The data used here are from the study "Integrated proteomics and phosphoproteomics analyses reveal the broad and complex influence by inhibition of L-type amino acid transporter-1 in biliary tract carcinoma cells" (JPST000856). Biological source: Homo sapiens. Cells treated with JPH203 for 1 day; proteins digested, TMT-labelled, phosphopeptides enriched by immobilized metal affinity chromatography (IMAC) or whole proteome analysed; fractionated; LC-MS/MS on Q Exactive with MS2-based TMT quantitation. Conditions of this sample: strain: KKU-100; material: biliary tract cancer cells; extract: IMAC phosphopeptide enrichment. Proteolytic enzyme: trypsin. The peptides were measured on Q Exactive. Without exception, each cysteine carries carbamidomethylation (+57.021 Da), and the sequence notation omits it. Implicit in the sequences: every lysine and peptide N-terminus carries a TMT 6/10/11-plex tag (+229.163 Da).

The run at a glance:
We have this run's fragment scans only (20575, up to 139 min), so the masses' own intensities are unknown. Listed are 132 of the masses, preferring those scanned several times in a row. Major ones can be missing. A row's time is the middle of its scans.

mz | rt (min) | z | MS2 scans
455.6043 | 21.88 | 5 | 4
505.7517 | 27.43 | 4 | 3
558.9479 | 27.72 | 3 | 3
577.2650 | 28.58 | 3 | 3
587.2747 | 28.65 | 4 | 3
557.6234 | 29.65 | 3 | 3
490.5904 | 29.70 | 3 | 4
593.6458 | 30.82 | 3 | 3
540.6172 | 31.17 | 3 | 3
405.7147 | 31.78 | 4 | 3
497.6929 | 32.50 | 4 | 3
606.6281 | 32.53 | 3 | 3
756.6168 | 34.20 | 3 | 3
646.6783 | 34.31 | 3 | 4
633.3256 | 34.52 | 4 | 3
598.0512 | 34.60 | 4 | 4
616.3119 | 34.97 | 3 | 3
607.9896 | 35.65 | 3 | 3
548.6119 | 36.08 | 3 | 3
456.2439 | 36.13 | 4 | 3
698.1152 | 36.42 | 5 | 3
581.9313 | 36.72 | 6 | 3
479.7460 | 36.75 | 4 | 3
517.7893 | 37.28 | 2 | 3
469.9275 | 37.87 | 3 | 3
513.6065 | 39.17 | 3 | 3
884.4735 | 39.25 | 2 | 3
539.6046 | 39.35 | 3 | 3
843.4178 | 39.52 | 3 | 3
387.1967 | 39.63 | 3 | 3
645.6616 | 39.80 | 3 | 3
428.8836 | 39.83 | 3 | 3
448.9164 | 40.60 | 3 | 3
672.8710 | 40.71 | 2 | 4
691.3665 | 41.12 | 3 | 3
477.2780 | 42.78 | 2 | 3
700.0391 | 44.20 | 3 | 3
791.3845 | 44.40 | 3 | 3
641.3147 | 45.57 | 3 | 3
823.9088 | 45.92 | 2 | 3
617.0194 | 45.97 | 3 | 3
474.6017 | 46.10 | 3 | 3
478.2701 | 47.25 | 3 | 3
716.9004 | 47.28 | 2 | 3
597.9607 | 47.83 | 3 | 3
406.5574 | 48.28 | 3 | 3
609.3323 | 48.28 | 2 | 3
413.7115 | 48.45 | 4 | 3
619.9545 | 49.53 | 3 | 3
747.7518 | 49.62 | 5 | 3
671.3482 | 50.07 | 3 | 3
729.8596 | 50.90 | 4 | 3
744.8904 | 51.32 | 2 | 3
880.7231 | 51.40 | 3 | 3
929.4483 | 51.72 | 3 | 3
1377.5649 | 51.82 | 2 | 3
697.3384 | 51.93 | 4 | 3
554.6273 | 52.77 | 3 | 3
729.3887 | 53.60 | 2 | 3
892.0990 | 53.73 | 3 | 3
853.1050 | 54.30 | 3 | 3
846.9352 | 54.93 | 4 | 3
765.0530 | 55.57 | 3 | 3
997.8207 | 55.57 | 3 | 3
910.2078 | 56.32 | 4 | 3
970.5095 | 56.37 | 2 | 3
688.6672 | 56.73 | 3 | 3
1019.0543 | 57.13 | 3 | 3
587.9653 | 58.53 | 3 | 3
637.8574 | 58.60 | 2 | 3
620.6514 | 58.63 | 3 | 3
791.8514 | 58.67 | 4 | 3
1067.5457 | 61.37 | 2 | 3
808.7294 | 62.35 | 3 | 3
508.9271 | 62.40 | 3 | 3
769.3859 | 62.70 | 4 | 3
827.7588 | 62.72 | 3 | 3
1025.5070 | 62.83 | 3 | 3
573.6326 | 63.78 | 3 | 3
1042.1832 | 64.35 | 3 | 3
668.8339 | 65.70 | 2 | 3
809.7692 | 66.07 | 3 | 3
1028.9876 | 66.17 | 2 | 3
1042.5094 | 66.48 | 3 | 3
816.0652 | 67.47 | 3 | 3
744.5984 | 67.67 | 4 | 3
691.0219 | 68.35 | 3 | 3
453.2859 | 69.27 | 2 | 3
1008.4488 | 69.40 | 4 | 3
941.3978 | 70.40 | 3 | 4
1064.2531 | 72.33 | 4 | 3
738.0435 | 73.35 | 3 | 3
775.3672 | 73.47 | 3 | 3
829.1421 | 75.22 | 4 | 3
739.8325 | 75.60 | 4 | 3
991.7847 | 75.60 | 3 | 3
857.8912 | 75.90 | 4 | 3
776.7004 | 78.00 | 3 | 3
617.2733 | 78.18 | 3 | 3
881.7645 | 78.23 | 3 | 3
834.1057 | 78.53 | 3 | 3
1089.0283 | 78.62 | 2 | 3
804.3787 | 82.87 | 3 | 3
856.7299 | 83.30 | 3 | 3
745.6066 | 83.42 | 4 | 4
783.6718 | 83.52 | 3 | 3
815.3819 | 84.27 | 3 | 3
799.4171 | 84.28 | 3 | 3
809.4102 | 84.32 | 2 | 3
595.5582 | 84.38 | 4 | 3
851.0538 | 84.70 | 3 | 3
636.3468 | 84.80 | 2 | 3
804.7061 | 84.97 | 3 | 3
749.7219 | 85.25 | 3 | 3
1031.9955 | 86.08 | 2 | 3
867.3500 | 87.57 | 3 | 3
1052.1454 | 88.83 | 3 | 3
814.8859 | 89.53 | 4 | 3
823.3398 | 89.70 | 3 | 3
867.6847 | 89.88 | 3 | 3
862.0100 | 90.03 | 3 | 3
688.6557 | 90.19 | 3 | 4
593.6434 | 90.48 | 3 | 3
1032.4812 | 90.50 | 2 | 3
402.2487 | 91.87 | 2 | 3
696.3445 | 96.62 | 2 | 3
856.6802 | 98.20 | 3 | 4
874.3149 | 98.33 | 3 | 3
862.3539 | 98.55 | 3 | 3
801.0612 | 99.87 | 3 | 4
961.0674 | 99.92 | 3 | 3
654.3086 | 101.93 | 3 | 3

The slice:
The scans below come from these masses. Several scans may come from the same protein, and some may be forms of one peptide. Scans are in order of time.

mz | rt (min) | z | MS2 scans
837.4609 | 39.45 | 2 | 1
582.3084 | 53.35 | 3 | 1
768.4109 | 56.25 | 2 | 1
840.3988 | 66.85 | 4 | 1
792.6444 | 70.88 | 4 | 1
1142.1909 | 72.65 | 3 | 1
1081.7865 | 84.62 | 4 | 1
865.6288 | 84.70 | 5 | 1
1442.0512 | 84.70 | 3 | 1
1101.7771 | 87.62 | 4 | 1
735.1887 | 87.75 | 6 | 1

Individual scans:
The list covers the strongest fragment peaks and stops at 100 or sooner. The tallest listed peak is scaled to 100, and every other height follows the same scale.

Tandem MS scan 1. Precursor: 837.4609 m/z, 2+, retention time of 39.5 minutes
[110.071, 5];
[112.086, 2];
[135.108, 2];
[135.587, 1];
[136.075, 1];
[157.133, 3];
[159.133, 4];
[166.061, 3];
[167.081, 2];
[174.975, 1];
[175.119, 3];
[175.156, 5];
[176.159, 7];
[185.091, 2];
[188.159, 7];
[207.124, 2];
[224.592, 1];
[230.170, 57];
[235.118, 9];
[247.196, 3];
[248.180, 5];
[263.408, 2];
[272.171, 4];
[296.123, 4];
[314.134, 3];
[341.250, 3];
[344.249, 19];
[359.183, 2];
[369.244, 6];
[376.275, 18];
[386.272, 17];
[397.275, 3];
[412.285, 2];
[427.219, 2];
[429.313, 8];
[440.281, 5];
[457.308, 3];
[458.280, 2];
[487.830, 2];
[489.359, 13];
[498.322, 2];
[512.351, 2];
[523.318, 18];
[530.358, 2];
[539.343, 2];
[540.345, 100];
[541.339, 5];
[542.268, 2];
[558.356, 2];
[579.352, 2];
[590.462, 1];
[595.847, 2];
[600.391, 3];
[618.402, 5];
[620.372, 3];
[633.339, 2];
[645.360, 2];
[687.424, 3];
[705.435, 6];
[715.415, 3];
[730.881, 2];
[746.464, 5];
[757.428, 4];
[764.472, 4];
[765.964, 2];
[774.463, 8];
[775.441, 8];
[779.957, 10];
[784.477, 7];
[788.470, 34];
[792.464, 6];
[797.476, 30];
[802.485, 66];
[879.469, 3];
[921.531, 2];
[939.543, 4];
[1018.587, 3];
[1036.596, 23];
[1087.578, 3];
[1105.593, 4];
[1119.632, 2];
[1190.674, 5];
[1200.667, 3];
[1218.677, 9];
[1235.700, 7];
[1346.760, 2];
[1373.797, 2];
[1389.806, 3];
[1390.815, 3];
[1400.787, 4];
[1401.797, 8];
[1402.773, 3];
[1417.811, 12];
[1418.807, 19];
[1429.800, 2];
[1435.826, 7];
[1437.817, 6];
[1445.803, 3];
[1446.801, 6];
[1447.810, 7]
Proposed sequence: RAT[Phospho]PHPSELK (secure)
Source protein: Protein scribble homolog (SCRIB, Q14160)
Fragment annotation: 540.35 = b_3-H3PO4; 802.49 = y_5; 230.17 = tag ion; 788.47 = prec-H3PO4 2+; 1036.60 = y_7; 376.28 = y_1; 386.27 = b_1; 489.36 = y_2; 235.12 = internal PH; 774.46 = b_5-H3PO4; 429.31 = a_2; 784.48 = y_5-H2O; 705.44 = y_4; 440.28 = b_2-NH3; 110.07 = imm H; 618.40 = y_3; 1190.67 = y_9-H3PO4; 939.54 = y_6; 296.12 = internal PSE-H2O; 314.13 = internal PSE; 687.42 = y_4-H2O; 457.31 = b_2; 600.39 = y_3-H2O; 1200.67 = b_9-H3PO4; 1087.58 = b_8-H3PO4; 1018.59 = y_7-H2O; 207.12 = internal PH-CO; 921.53 = y_6-H2O; 112.09 = imm R-NH3; 1119.63 = y_8-H3PO4; 427.22 = internal PSEL; 185.09 = internal PS; 167.08 = internal PS-H2O

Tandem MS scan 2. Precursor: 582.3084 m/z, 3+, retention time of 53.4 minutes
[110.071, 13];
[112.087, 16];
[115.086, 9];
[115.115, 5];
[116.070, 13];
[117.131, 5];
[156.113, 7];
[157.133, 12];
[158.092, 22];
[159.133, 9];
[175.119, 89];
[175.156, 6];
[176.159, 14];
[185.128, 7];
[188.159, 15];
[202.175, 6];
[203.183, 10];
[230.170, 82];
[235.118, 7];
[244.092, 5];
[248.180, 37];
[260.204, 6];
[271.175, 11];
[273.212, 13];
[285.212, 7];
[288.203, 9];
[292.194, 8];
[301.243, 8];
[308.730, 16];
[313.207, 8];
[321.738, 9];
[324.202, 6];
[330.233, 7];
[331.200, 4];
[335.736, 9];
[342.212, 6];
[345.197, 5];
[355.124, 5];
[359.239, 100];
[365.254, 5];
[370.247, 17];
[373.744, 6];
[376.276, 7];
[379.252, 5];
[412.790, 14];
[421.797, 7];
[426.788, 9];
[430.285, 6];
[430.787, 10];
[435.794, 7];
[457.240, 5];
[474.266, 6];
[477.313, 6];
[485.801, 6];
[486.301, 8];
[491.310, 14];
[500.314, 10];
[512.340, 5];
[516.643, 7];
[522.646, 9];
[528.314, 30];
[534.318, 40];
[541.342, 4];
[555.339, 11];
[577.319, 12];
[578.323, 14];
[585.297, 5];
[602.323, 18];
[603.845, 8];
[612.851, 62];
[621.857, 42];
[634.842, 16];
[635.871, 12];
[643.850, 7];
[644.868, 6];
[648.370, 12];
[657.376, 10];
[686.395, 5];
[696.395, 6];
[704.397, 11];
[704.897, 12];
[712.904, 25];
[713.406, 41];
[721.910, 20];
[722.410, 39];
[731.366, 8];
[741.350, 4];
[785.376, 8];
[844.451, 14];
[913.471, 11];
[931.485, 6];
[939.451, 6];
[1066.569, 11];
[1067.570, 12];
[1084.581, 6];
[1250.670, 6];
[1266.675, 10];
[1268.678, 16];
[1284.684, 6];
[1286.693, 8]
Proposed sequence: M[Oxidation]KS[Phospho]LEQDALR (secure)
Source protein: Protein scribble homolog (SCRIB, Q14160)
Fragment annotation: 359.24 = y_3; 175.12 = y_1; 230.17 = tag ion; 158.09 = y_1-NH3; 602.32 = y_5; 112.09 = imm R-NH3; 844.45 = y_7; 635.87 = y_9-H3PO4 2+; 271.18 = y_2-NH3; 913.47 = y_8-H3PO4; 288.20 = y_2; 731.37 = y_6; 474.27 = y_4; 342.21 = y_3-NH3; 457.24 = y_4-NH3; 585.30 = y_5-NH3

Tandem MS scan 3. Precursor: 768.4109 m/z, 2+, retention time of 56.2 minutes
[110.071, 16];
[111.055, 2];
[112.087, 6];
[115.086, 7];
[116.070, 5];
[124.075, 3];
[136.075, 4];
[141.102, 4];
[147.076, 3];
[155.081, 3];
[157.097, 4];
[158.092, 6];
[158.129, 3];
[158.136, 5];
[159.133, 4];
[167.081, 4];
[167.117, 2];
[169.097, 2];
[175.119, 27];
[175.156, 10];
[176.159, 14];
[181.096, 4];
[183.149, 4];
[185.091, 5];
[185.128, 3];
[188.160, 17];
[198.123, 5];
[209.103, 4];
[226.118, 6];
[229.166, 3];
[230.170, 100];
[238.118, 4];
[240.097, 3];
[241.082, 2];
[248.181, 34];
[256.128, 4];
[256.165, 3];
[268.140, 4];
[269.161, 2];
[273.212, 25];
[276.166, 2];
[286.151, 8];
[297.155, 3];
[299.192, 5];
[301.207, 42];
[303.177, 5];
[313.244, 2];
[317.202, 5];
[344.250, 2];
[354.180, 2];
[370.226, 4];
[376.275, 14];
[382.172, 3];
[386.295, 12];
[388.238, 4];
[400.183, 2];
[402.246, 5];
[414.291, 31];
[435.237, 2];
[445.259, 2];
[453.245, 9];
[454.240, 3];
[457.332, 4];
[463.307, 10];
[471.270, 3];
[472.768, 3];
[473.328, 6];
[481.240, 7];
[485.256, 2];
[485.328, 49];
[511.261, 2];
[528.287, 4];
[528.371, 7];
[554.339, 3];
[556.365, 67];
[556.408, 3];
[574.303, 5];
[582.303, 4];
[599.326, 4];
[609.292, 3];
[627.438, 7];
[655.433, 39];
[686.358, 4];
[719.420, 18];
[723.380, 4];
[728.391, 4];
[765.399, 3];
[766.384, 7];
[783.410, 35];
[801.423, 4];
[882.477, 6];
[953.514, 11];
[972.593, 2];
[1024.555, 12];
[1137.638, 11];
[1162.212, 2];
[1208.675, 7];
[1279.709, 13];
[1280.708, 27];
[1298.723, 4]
Proposed sequence: ALAAVPSAGS[Phospho]VQR (secure)
Source protein: Protein scribble homolog (SCRIB, Q14160)
Fragment annotation: 230.17 = tag ion; 556.37 = b_4; 485.33 = b_3; 301.21 = b_1; 655.43 = b_5; 783.41 = y_8-H3PO4; 414.29 = b_2; 175.12 = y_1; 273.21 = a_1; 719.42 = prec-H3PO4 2+; 386.30 = a_2; 1024.56 = y_11-H3PO4; 953.51 = y_10-H3PO4; 1137.64 = y_12-H3PO4; 286.15 = y_2-NH3; 528.37 = a_4; 627.44 = a_5; 882.48 = y_9-H3PO4; 112.09 = imm R-NH3; 158.09 = y_1-NH3; 185.09 = internal PS; 303.18 = y_2; 402.25 = y_3; 238.12 = internal PSA-H2O; 157.10 = internal PS-CO; 599.33 = y_6-H3PO4; 167.08 = internal PS-H2O; 256.13 = internal PSA; 457.33 = a_3; 528.29 = y_5-H3PO4; 686.36 = y_7-H3PO4; 185.13 = internal LA; 256.17 = internal LAA; 471.27 = y_4-H3PO4

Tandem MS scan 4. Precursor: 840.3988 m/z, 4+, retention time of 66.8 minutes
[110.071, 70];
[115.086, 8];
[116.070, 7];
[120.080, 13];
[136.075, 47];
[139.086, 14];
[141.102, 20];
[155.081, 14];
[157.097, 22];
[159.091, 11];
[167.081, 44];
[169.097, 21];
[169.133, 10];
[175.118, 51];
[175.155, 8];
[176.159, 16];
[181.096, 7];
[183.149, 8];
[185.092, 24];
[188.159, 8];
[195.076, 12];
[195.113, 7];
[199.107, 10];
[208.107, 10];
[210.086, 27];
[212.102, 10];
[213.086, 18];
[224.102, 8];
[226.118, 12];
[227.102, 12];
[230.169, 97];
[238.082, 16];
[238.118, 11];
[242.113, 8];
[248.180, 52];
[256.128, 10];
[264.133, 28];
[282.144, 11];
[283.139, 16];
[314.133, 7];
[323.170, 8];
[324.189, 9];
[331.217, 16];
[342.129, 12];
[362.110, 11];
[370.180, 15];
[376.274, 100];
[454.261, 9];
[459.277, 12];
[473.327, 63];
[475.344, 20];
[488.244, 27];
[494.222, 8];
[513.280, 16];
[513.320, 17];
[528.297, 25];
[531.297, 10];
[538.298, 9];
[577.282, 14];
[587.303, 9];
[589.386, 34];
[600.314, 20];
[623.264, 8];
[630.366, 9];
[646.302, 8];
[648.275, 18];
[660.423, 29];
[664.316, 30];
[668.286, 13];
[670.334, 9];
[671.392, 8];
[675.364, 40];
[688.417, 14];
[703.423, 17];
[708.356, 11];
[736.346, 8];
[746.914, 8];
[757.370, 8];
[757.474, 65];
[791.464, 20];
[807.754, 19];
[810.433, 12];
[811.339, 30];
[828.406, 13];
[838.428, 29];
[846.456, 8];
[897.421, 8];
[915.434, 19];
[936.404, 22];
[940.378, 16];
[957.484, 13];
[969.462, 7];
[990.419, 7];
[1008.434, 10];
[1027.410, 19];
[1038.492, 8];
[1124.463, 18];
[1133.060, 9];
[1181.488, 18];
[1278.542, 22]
Proposed sequence: M[Oxidation]AESPCSPSGQQPPS[Phospho]PPSPDELPANVK (uncertain) or M[Oxidation]AESPCSPS[Phospho]GQQPPSPPSPDELPANVK (outside chance) or M[Oxidation]AESPCS[Phospho]PSGQQPPSPPSPDELPANVK (outside chance) or M[Oxidation]AESPCSPSGQQPPSPPS[Phospho]PDELPANVK (outside chance)
Source protein: Protein scribble homolog (SCRIB, Q14160)
Fragment annotation, assuming the first: 376.27 = y_1; 230.17 = tag ion; 757.47 = y_5; 589.39 = y_3; 664.32 = b_4; 660.42 = y_4; 600.31 = b_4-CH4SO; 475.34 = y_2; 577.28 = b_3; 1008.43 = b_7; 746.91 = y_12 2+; 646.30 = b_4-H2O; 990.42 = b_7-H2O

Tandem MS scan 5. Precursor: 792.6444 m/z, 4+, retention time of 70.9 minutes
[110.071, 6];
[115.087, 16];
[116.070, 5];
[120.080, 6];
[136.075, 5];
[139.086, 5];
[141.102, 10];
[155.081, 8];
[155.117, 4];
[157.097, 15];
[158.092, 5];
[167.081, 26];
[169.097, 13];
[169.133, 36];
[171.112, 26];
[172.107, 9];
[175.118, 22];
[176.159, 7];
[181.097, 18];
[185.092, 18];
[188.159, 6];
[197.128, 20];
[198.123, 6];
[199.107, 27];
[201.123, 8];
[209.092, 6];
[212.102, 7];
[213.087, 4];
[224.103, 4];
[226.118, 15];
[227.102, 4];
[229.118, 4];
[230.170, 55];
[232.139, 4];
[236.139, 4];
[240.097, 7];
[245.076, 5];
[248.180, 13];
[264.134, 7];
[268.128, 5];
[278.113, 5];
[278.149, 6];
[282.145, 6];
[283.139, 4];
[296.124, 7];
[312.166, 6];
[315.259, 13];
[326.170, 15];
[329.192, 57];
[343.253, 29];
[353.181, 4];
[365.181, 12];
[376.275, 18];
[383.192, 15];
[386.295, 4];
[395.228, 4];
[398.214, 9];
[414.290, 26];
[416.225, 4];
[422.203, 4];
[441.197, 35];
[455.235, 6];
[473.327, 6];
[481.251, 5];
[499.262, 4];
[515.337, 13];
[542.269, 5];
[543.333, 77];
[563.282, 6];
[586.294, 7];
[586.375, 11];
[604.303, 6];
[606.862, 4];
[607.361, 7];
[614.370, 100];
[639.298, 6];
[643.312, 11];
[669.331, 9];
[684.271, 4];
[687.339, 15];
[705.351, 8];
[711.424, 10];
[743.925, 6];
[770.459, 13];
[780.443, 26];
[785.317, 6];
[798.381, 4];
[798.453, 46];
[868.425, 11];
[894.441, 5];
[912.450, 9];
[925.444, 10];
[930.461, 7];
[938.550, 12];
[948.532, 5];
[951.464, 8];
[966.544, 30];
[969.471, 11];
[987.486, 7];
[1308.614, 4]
Proposed sequence: LAEAPSPAPTPSPTPVEDLGPQTSTS[Phospho]PGR selected as M+1 (uncertain) or LAEAPSPAPT[Phospho]PSPTPVEDLGPQTSTSPGR selected as M+1 (outside chance) or LAEAPSPAPTPS[Phospho]PTPVEDLGPQTSTSPGR selected as M+1 (outside chance) or LAEAPSPAPTPSPT[Phospho]PVEDLGPQTSTSPGR selected as M+1 (outside chance)
Source protein: Protein scribble homolog (SCRIB, Q14160)
Fragment annotation, assuming the first: 614.37 = b_4; 543.33 = b_3; 329.19 = y_3; 230.17 = tag ion; 798.45 = b_6; 169.13 = internal PV-CO; 441.20 = internal PVED; 966.54 = b_8; 343.25 = b_1; 199.11 = internal PT; 414.29 = b_2; 780.44 = b_6-H2O; 171.11 = internal LG; 167.08 = internal PS-H2O; 175.12 = y_1; 197.13 = internal PV; 185.09 = internal PS; 181.10 = internal PT-H2O; 383.19 = internal PTPS; 226.12 = internal PQ; 157.10 = internal PS-CO; 687.34 = y_7-H3PO4; 326.17 = internal PVE; 770.46 = a_6; 515.34 = a_3; 315.26 = a_1; 169.10 = internal AP; 938.55 = a_8; 586.38 = a_4; 969.47 = y_10-H3PO4; 141.10 = internal AP-CO; 711.42 = b_5; 912.45 = y_9-H3PO4; 398.21 = y_4-H3PO4; 155.08 = internal GP; 201.12 = internal VE-CO; 264.13 = internal PSP-H2O; 586.29 = y_6-H3PO4; 312.17 = y_3-NH3; 198.12 = internal PQ-CO; 639.30 = internal PTPVED; 785.32 = y_7; 282.15 = internal PSP; 948.53 = b_8-H2O; 158.09 = y_1-NH3; 245.08 = internal ED; 499.26 = y_5-H3PO4; 386.30 = a_2; 684.27 = y_6; 353.18 = internal APSP; 395.23 = internal PTPV; 283.14 = internal GPQ; 229.12 = internal VE; 232.14 = y_2

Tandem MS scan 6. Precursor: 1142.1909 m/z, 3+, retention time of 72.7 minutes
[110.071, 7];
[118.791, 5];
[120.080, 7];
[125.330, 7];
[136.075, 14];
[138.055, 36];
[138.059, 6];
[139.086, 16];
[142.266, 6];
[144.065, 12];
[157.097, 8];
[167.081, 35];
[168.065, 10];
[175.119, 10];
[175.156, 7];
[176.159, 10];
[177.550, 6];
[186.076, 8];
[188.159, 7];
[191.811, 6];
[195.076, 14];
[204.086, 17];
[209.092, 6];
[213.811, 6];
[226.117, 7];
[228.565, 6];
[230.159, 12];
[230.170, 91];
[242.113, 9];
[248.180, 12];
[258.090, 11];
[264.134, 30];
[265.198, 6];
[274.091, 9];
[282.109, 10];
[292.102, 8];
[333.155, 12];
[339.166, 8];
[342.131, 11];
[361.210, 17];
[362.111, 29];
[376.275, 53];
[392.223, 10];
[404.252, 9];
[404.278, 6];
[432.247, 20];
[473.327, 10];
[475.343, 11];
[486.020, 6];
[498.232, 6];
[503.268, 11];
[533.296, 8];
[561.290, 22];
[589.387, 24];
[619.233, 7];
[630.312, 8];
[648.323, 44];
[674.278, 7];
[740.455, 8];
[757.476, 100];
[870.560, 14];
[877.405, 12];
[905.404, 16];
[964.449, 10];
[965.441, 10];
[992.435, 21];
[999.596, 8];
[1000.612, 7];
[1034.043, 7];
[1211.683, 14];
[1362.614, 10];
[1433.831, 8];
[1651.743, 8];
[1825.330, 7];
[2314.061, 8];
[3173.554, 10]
Proposed sequence: MAESPCSPSGQQPPS[Phospho]PPS[Phospho]PDELPANVK selected as M+2 (uncertain) or MAESPCSPS[Phospho]GQQPPS[Phospho]PPSPDELPANVK selected as M+2 (outside chance) or MAESPCSPS[Phospho]GQQPPSPPS[Phospho]PDELPANVK selected as M+2 (outside chance)
Source protein: Protein scribble homolog (SCRIB, Q14160)
Fragment annotation, assuming the first: 757.48 = y_5; 230.17 = tag ion; 376.28 = y_1; 648.32 = b_4; 362.11 = internal PPS[Phospho]; 589.39 = y_3; 561.29 = b_3; 992.44 = b_7; 432.25 = b_2; 361.21 = b_1; 905.40 = b_6; 1211.68 = y_9; 870.56 = y_6; 877.41 = a_6; 475.34 = y_2; 342.13 = internal PDE; 242.11 = internal PSG; 404.25 = a_2; 533.30 = a_3; 630.31 = b_4-H2O; 999.60 = y_7; 740.46 = y_5-NH3; 498.23 = internal PSGQQ

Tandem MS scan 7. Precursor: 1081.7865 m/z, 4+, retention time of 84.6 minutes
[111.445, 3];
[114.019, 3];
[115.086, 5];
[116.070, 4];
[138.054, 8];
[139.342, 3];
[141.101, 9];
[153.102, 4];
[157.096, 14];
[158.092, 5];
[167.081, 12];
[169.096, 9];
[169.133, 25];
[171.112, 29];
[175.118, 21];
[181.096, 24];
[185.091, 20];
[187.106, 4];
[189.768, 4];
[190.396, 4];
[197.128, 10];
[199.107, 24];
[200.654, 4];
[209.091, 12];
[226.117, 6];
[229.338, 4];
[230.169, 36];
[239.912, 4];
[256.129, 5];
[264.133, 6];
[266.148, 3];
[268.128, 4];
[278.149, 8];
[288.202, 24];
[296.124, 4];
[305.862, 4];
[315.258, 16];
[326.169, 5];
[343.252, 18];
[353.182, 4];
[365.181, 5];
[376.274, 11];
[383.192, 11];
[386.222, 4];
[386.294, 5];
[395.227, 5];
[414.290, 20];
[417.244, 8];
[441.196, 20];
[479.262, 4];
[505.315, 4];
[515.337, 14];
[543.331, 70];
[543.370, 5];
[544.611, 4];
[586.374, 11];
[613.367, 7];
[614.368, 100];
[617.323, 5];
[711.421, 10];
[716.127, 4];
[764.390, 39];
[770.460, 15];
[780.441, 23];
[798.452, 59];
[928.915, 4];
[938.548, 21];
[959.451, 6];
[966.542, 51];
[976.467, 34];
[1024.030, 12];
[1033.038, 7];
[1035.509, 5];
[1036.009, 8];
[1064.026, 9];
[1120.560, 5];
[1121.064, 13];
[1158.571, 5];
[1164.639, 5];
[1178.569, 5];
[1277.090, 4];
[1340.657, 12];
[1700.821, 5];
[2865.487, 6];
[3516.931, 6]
Proposed sequence: LAEAPSPAPTPSPTPVEDLGPQTSTSPGRLS[Phospho]PDFAEELR (probable) or LAEAPSPAPTPSPTPVEDLGPQTSTS[Phospho]PGRLSPDFAEELR (outside chance)
Source protein: a variant or close relative of Protein scribble homolog (SCRIB, Q14160)
Fragment annotation, assuming the first: 614.37 = b_4; 543.33 = b_3; 798.45 = b_6; 966.54 = b_8; 764.39 = y_6; 230.17 = tag ion; 976.47 = y_8; 171.11 = internal LG; 169.13 = internal PV-CO; 288.20 = y_2; 181.10 = internal PT-H2O; 199.11 = internal PT; 780.44 = b_6-H2O; 175.12 = y_1; 938.55 = a_8; 414.29 = b_2; 185.09 = internal PS; 441.20 = internal PVED; 343.25 = b_1; 315.26 = a_1; 770.46 = a_6; 515.34 = a_3; 157.10 = internal PS-CO; 1121.06 = y_21-H3PO4 2+ isotope; 1340.66 = y_25-H3PO4 2+; 167.08 = internal PS-H2O; 586.37 = a_4; 383.19 = internal PTPS; 711.42 = b_5; 197.13 = internal PV; 1064.03 = y_20-H3PO4 2+; 141.10 = internal AP-CO; 169.10 = internal AP; 417.24 = y_3; 1036.01 = y_19-H3PO4 2+ isotope; 959.45 = y_8-NH3; 226.12 = internal PQ; 1035.51 = y_19-H3PO4 2+; 326.17 = internal PVE; 395.23 = internal PTPV; 1164.64 = b_10; 1120.56 = y_21-H3PO4 2+; 1158.57 = y_10-H3PO4; 386.29 = a_2; 617.32 = y_5; 256.13 = internal APS; 158.09 = y_1-NH3; 353.18 = internal APSP; 266.15 = internal PAP

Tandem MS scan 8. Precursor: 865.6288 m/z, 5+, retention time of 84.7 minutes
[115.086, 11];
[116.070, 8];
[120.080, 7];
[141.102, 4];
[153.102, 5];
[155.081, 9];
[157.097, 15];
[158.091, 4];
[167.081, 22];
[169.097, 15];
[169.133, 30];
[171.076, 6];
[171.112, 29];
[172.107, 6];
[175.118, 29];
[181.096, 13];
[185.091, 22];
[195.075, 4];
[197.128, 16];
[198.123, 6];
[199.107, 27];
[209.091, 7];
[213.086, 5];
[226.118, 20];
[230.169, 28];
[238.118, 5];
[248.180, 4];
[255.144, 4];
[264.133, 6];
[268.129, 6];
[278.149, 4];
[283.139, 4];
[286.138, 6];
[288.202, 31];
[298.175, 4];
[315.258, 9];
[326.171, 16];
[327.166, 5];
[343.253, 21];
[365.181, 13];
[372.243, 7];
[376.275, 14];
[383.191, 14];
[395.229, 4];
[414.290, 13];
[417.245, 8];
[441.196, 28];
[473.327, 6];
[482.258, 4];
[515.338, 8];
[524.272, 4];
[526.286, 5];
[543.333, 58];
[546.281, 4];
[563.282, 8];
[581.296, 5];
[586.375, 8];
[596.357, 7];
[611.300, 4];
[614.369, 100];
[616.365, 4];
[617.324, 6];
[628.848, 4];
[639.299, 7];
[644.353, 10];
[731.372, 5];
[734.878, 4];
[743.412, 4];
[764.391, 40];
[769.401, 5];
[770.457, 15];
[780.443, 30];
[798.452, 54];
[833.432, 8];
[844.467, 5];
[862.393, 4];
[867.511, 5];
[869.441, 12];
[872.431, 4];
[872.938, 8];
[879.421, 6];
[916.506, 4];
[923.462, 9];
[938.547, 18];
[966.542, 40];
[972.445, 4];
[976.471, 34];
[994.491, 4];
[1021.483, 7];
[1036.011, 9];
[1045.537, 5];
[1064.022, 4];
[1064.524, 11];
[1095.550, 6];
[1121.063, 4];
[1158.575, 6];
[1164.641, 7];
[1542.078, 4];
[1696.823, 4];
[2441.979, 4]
The same neutral mass as scan 7, at another charge and at about the same time. The peaks in common include scan 7's b_8, b_10, y_1, y_2, y_3, y_5, y_6 and y_8.
Proposed sequence: LAEAPSPAPTPSPTPVEDLGPQTSTSPGRLS[Phospho]PDFAEELR (secure)
Source protein: a variant or close relative of Protein scribble homolog (SCRIB, Q14160)
Fragment annotation: 614.37 = b_4; 543.33 = b_3; 798.45 = b_6; 764.39 = y_6; 966.54 = b_8; 976.47 = y_8; 288.20 = y_2; 169.13 = internal PV-CO; 780.44 = b_6-H2O; 171.11 = internal LG; 175.12 = y_1; 230.17 = tag ion; 441.20 = internal PVED; 199.11 = internal PT; 185.09 = internal PS; 167.08 = internal PS-H2O; 343.25 = b_1; 226.12 = internal PQ; 938.55 = a_8; 197.13 = internal PV; 326.17 = internal PVE; 770.46 = a_6; 157.10 = internal PS-CO; 169.10 = internal AP; 383.19 = internal PTPS; 414.29 = b_2; 181.10 = internal PT-H2O; 315.26 = a_1; 155.08 = internal GP; 417.25 = y_3; 515.34 = a_3; 872.94 = y_16-H3PO4 2+ isotope; 586.38 = a_4; 596.36 = b_4-H2O; 120.08 = imm F; 1164.64 = b_10; 639.30 = internal PTPVED; 286.14 = internal TPS; 879.42 = y_7; 268.13 = internal TPS-H2O; 617.32 = y_5; 198.12 = internal PQ-CO; 1158.58 = y_10-H3PO4; 213.09 = internal PD; 327.17 = internal PQT; 581.30 = internal PTPSPT; 141.10 = internal AP-CO; 1064.02 = y_20-H3PO4 2+; 524.27 = internal PTPVE; 611.30 = internal PVEDLG; 283.14 = internal GPQ; 872.43 = y_16-H3PO4 2+; 734.88 = y_13-H3PO4 2+; 395.23 = internal PTPV; 158.09 = y_1-NH3; 862.39 = y_7-NH3; 298.18 = internal TPV

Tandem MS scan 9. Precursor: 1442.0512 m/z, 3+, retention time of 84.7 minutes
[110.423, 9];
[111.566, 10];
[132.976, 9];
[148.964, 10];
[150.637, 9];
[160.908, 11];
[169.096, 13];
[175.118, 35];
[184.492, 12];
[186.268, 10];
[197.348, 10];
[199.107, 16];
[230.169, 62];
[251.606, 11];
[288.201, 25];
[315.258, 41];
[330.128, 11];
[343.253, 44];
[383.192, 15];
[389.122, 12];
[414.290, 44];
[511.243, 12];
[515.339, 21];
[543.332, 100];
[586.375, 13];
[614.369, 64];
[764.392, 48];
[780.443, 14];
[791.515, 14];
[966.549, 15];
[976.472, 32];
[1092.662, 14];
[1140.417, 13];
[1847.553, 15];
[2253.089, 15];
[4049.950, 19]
Proposed sequence: LAEAPSPAPTPSPTPVEDLGPQTSTSPGRLS[Phospho]PDFAEELR (outside chance) or LAEAPSPAPT[Phospho]PSPTPVEDLGPQTSTSPGRLSPDFAEELR (outside chance) or LAEAPSPAPTPS[Phospho]PTPVEDLGPQTSTSPGRLSPDFAEELR (outside chance) or LAEAPSPAPTPSPTPVEDLGPQTSTS[Phospho]PGRLSPDFAEELR (outside chance)
Source protein: a variant or close relative of Protein scribble homolog (SCRIB, Q14160), if the peptide is right
Fragment annotation, assuming the first: 543.33 = b_3; 614.37 = b_4; 230.17 = tag ion; 764.39 = y_6; 343.25 = b_1; 414.29 = b_2; 315.26 = a_1; 175.12 = y_1; 976.47 = y_8; 288.20 = y_2; 515.34 = a_3; 199.11 = internal PT; 383.19 = internal PTPS; 966.55 = b_8; 780.44 = b_6-H2O; 586.38 = a_4; 169.10 = internal AP; 330.13 = internal AEE

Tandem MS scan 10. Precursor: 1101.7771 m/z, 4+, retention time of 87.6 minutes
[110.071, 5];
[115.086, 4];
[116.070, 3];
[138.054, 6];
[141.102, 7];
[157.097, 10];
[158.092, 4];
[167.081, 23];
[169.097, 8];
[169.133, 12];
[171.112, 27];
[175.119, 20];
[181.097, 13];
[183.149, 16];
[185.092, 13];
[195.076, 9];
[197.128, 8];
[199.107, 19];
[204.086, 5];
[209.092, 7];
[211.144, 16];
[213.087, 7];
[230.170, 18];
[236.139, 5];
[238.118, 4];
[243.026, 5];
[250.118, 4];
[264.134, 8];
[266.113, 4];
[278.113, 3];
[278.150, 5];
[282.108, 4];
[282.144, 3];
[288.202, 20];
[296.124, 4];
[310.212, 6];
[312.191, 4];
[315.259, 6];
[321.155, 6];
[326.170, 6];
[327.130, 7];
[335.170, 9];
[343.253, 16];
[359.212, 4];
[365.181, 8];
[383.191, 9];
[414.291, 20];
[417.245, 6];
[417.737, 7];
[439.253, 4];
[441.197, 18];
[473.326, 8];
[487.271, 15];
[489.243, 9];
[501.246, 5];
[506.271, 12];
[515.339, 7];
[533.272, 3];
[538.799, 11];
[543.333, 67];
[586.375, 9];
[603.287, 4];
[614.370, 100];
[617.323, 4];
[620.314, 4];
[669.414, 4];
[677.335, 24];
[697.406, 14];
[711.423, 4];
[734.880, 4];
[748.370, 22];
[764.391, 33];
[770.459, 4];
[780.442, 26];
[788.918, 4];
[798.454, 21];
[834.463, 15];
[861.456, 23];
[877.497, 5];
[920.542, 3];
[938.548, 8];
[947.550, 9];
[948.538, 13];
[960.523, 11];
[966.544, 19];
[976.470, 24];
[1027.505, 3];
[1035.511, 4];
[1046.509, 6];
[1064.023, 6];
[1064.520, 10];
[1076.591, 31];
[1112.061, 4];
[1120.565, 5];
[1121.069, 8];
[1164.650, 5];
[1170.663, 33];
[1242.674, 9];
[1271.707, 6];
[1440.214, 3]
Proposed sequence: LAEAPSPAPTPS[Phospho]PTPVEDLGPQTSTSPGRLS[Phospho]PDFAEELR (uncertain) or LAEAPSPAPTPSPT[Phospho]PVEDLGPQTSTSPGRLS[Phospho]PDFAEELR (outside chance) or LAEAPS[Phospho]PAPTPSPTPVEDLGPQTSTSPGRLS[Phospho]PDFAEELR (outside chance) or LAEAPSPAPT[Phospho]PSPTPVEDLGPQTSTSPGRLS[Phospho]PDFAEELR (outside chance)
Source protein: a variant or close relative of Protein scribble homolog (SCRIB, Q14160)
Fragment annotation, assuming the first: 614.37 = b_4; 543.33 = b_3; 764.39 = y_6; 780.44 = b_6-H2O; 976.47 = y_8; 798.45 = b_6; 414.29 = b_2; 175.12 = y_1; 288.20 = y_2; 966.54 = b_8; 230.17 = tag ion; 441.20 = internal PVED; 343.25 = b_1; 948.54 = b_8-H2O; 1064.52 = y_20-H3PO4 2+ isotope; 586.38 = a_4; 383.19 = internal DLGP; 264.13 = internal PSP-H2O; 1121.07 = y_21-H3PO4 2+ isotope; 938.55 = a_8; 515.34 = a_3; 315.26 = a_1; 326.17 = internal PVE; 417.25 = y_3; 1064.02 = y_20-H3PO4 2+; 877.50 = b_7-H2O; 1120.57 = y_21-H3PO4 2+; 1164.65 = b_10; 711.42 = b_5; 617.32 = y_5; 158.09 = y_1-NH3; 734.88 = y_13-H3PO4 2+; 770.46 = a_6; 1035.51 = y_19-H3PO4 2+; 282.14 = internal PSP

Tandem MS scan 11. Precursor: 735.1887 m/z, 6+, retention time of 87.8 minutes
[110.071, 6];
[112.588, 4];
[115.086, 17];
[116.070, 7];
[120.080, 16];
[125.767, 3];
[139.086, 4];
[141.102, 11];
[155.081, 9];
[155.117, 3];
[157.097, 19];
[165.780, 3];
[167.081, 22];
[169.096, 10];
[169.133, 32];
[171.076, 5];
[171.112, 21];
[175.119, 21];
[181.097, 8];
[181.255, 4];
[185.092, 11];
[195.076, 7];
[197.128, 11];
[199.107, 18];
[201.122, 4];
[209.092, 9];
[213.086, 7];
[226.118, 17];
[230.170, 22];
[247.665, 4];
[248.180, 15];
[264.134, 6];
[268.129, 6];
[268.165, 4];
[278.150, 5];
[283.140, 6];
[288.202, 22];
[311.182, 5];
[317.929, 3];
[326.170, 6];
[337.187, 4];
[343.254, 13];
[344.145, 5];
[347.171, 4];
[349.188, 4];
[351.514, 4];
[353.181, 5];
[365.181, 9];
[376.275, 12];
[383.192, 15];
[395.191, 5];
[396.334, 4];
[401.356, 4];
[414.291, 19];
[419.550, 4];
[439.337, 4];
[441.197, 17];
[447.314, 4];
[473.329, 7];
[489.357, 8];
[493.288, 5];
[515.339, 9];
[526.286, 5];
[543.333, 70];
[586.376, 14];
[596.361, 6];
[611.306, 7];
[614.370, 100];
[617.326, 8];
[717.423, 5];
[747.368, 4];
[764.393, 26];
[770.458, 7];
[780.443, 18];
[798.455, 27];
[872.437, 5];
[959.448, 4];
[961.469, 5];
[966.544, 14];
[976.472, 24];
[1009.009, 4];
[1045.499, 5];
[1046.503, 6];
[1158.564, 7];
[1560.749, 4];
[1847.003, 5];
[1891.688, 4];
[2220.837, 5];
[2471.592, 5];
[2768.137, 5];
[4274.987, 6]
Proposed sequence: LAEAPSPAPT[Phospho]PSPTPVEDLGPQTSTSPGRLS[Phospho]PDFAEELR selected as M+2 (outside chance) or LAEAPSPAPTPS[Phospho]PTPVEDLGPQTSTSPGRLS[Phospho]PDFAEELR selected as M+2 (outside chance) or LAEAPSPAPTPSPT[Phospho]PVEDLGPQTSTSPGRLS[Phospho]PDFAEELR selected as M+2 (outside chance) or LAEAPSPAPTPSPTPVEDLGPQT[Phospho]STSPGRLS[Phospho]PDFAEELR selected as M+2 (outside chance)
Source protein: a variant or close relative of Protein scribble homolog (SCRIB, Q14160)
Fragment annotation, assuming the first: 614.37 = b_4; 543.33 = b_3; 169.13 = internal PV-CO; 798.46 = b_6; 764.39 = y_6; 976.47 = y_8; 167.08 = internal PS-H2O; 288.20 = y_2; 230.17 = tag ion; 175.12 = y_1; 171.11 = internal LG; 414.29 = b_2; 157.10 = internal PS-CO; 199.11 = internal PT; 780.44 = b_6-H2O; 226.12 = internal PQ; 441.20 = internal PVED; 120.08 = imm F; 383.19 = internal PSPT; 966.54 = b_8; 586.38 = a_4; 343.25 = b_1; 185.09 = internal PS; 197.13 = internal PV; 141.10 = internal AP-CO; 169.10 = internal AP; 155.08 = internal GP; 515.34 = a_3; 617.33 = y_5; 181.10 = internal PT-H2O; 770.46 = a_6; 213.09 = internal PD; 611.31 = internal PVEDLG; 326.17 = internal PVE; 1046.50 = y_9-H3PO4 isotope; 596.36 = b_4-H2O; 283.14 = internal GPQ; 353.18 = internal APSP; 1045.50 = y_9-H3PO4; 344.15 = internal VED; 311.18 = internal PGR; 872.44 = y_16-H3PO4 2+; 959.45 = y_8-NH3; 747.37 = y_6-NH3; 268.17 = internal LGP

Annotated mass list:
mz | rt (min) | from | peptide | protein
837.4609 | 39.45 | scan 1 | RAT[Phospho]PHPSELK | SCRIB
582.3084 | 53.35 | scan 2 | M[Oxidation]KS[Phospho]LEQDALR | SCRIB
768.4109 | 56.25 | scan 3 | ALAAVPSAGS[Phospho]VQR | SCRIB
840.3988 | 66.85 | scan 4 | M[Oxidation]AESPCSPSGQQPPS[Phospho]PPSPDELPANVK (site uncertain) | SCRIB
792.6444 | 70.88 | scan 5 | LAEAPSPAPTPSPTPVEDLGPQTSTS[Phospho]PGR selected as M+1 (site uncertain) | SCRIB
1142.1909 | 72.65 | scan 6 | MAESPCSPSGQQPPS[Phospho]PPS[Phospho]PDELPANVK selected as M+2 (site uncertain) | SCRIB
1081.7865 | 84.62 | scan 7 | LAEAPSPAPTPSPTPVEDLGPQTSTSPGRLS[Phospho]PDFAEELR (site uncertain) | a variant or close relative of SCRIB
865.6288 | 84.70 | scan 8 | LAEAPSPAPTPSPTPVEDLGPQTSTSPGRLS[Phospho]PDFAEELR | a variant or close relative of SCRIB
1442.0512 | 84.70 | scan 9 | LAEAPSPAPTPSPTPVEDLGPQTSTSPGRLS[Phospho]PDFAEELR (only a guess) | a variant or close relative of SCRIB, if the peptide is right
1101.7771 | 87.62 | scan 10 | LAEAPSPAPTPS[Phospho]PTPVEDLGPQTSTSPGRLS[Phospho]PDFAEELR (site uncertain) | a variant or close relative of SCRIB
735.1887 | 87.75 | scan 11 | LAEAPSPAPT[Phospho]PSPTPVEDLGPQTSTSPGRLS[Phospho]PDFAEELR selected as M+2 (site uncertain) | a variant or close relative of SCRIB

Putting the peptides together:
- Scans 1, 2, 3, 4, 5, 6, 7, 8, 10 and 11: 6 peptides of Protein scribble homolog (SCRIB, Q14160) or of its close relatives. Scan 9 may belong here too.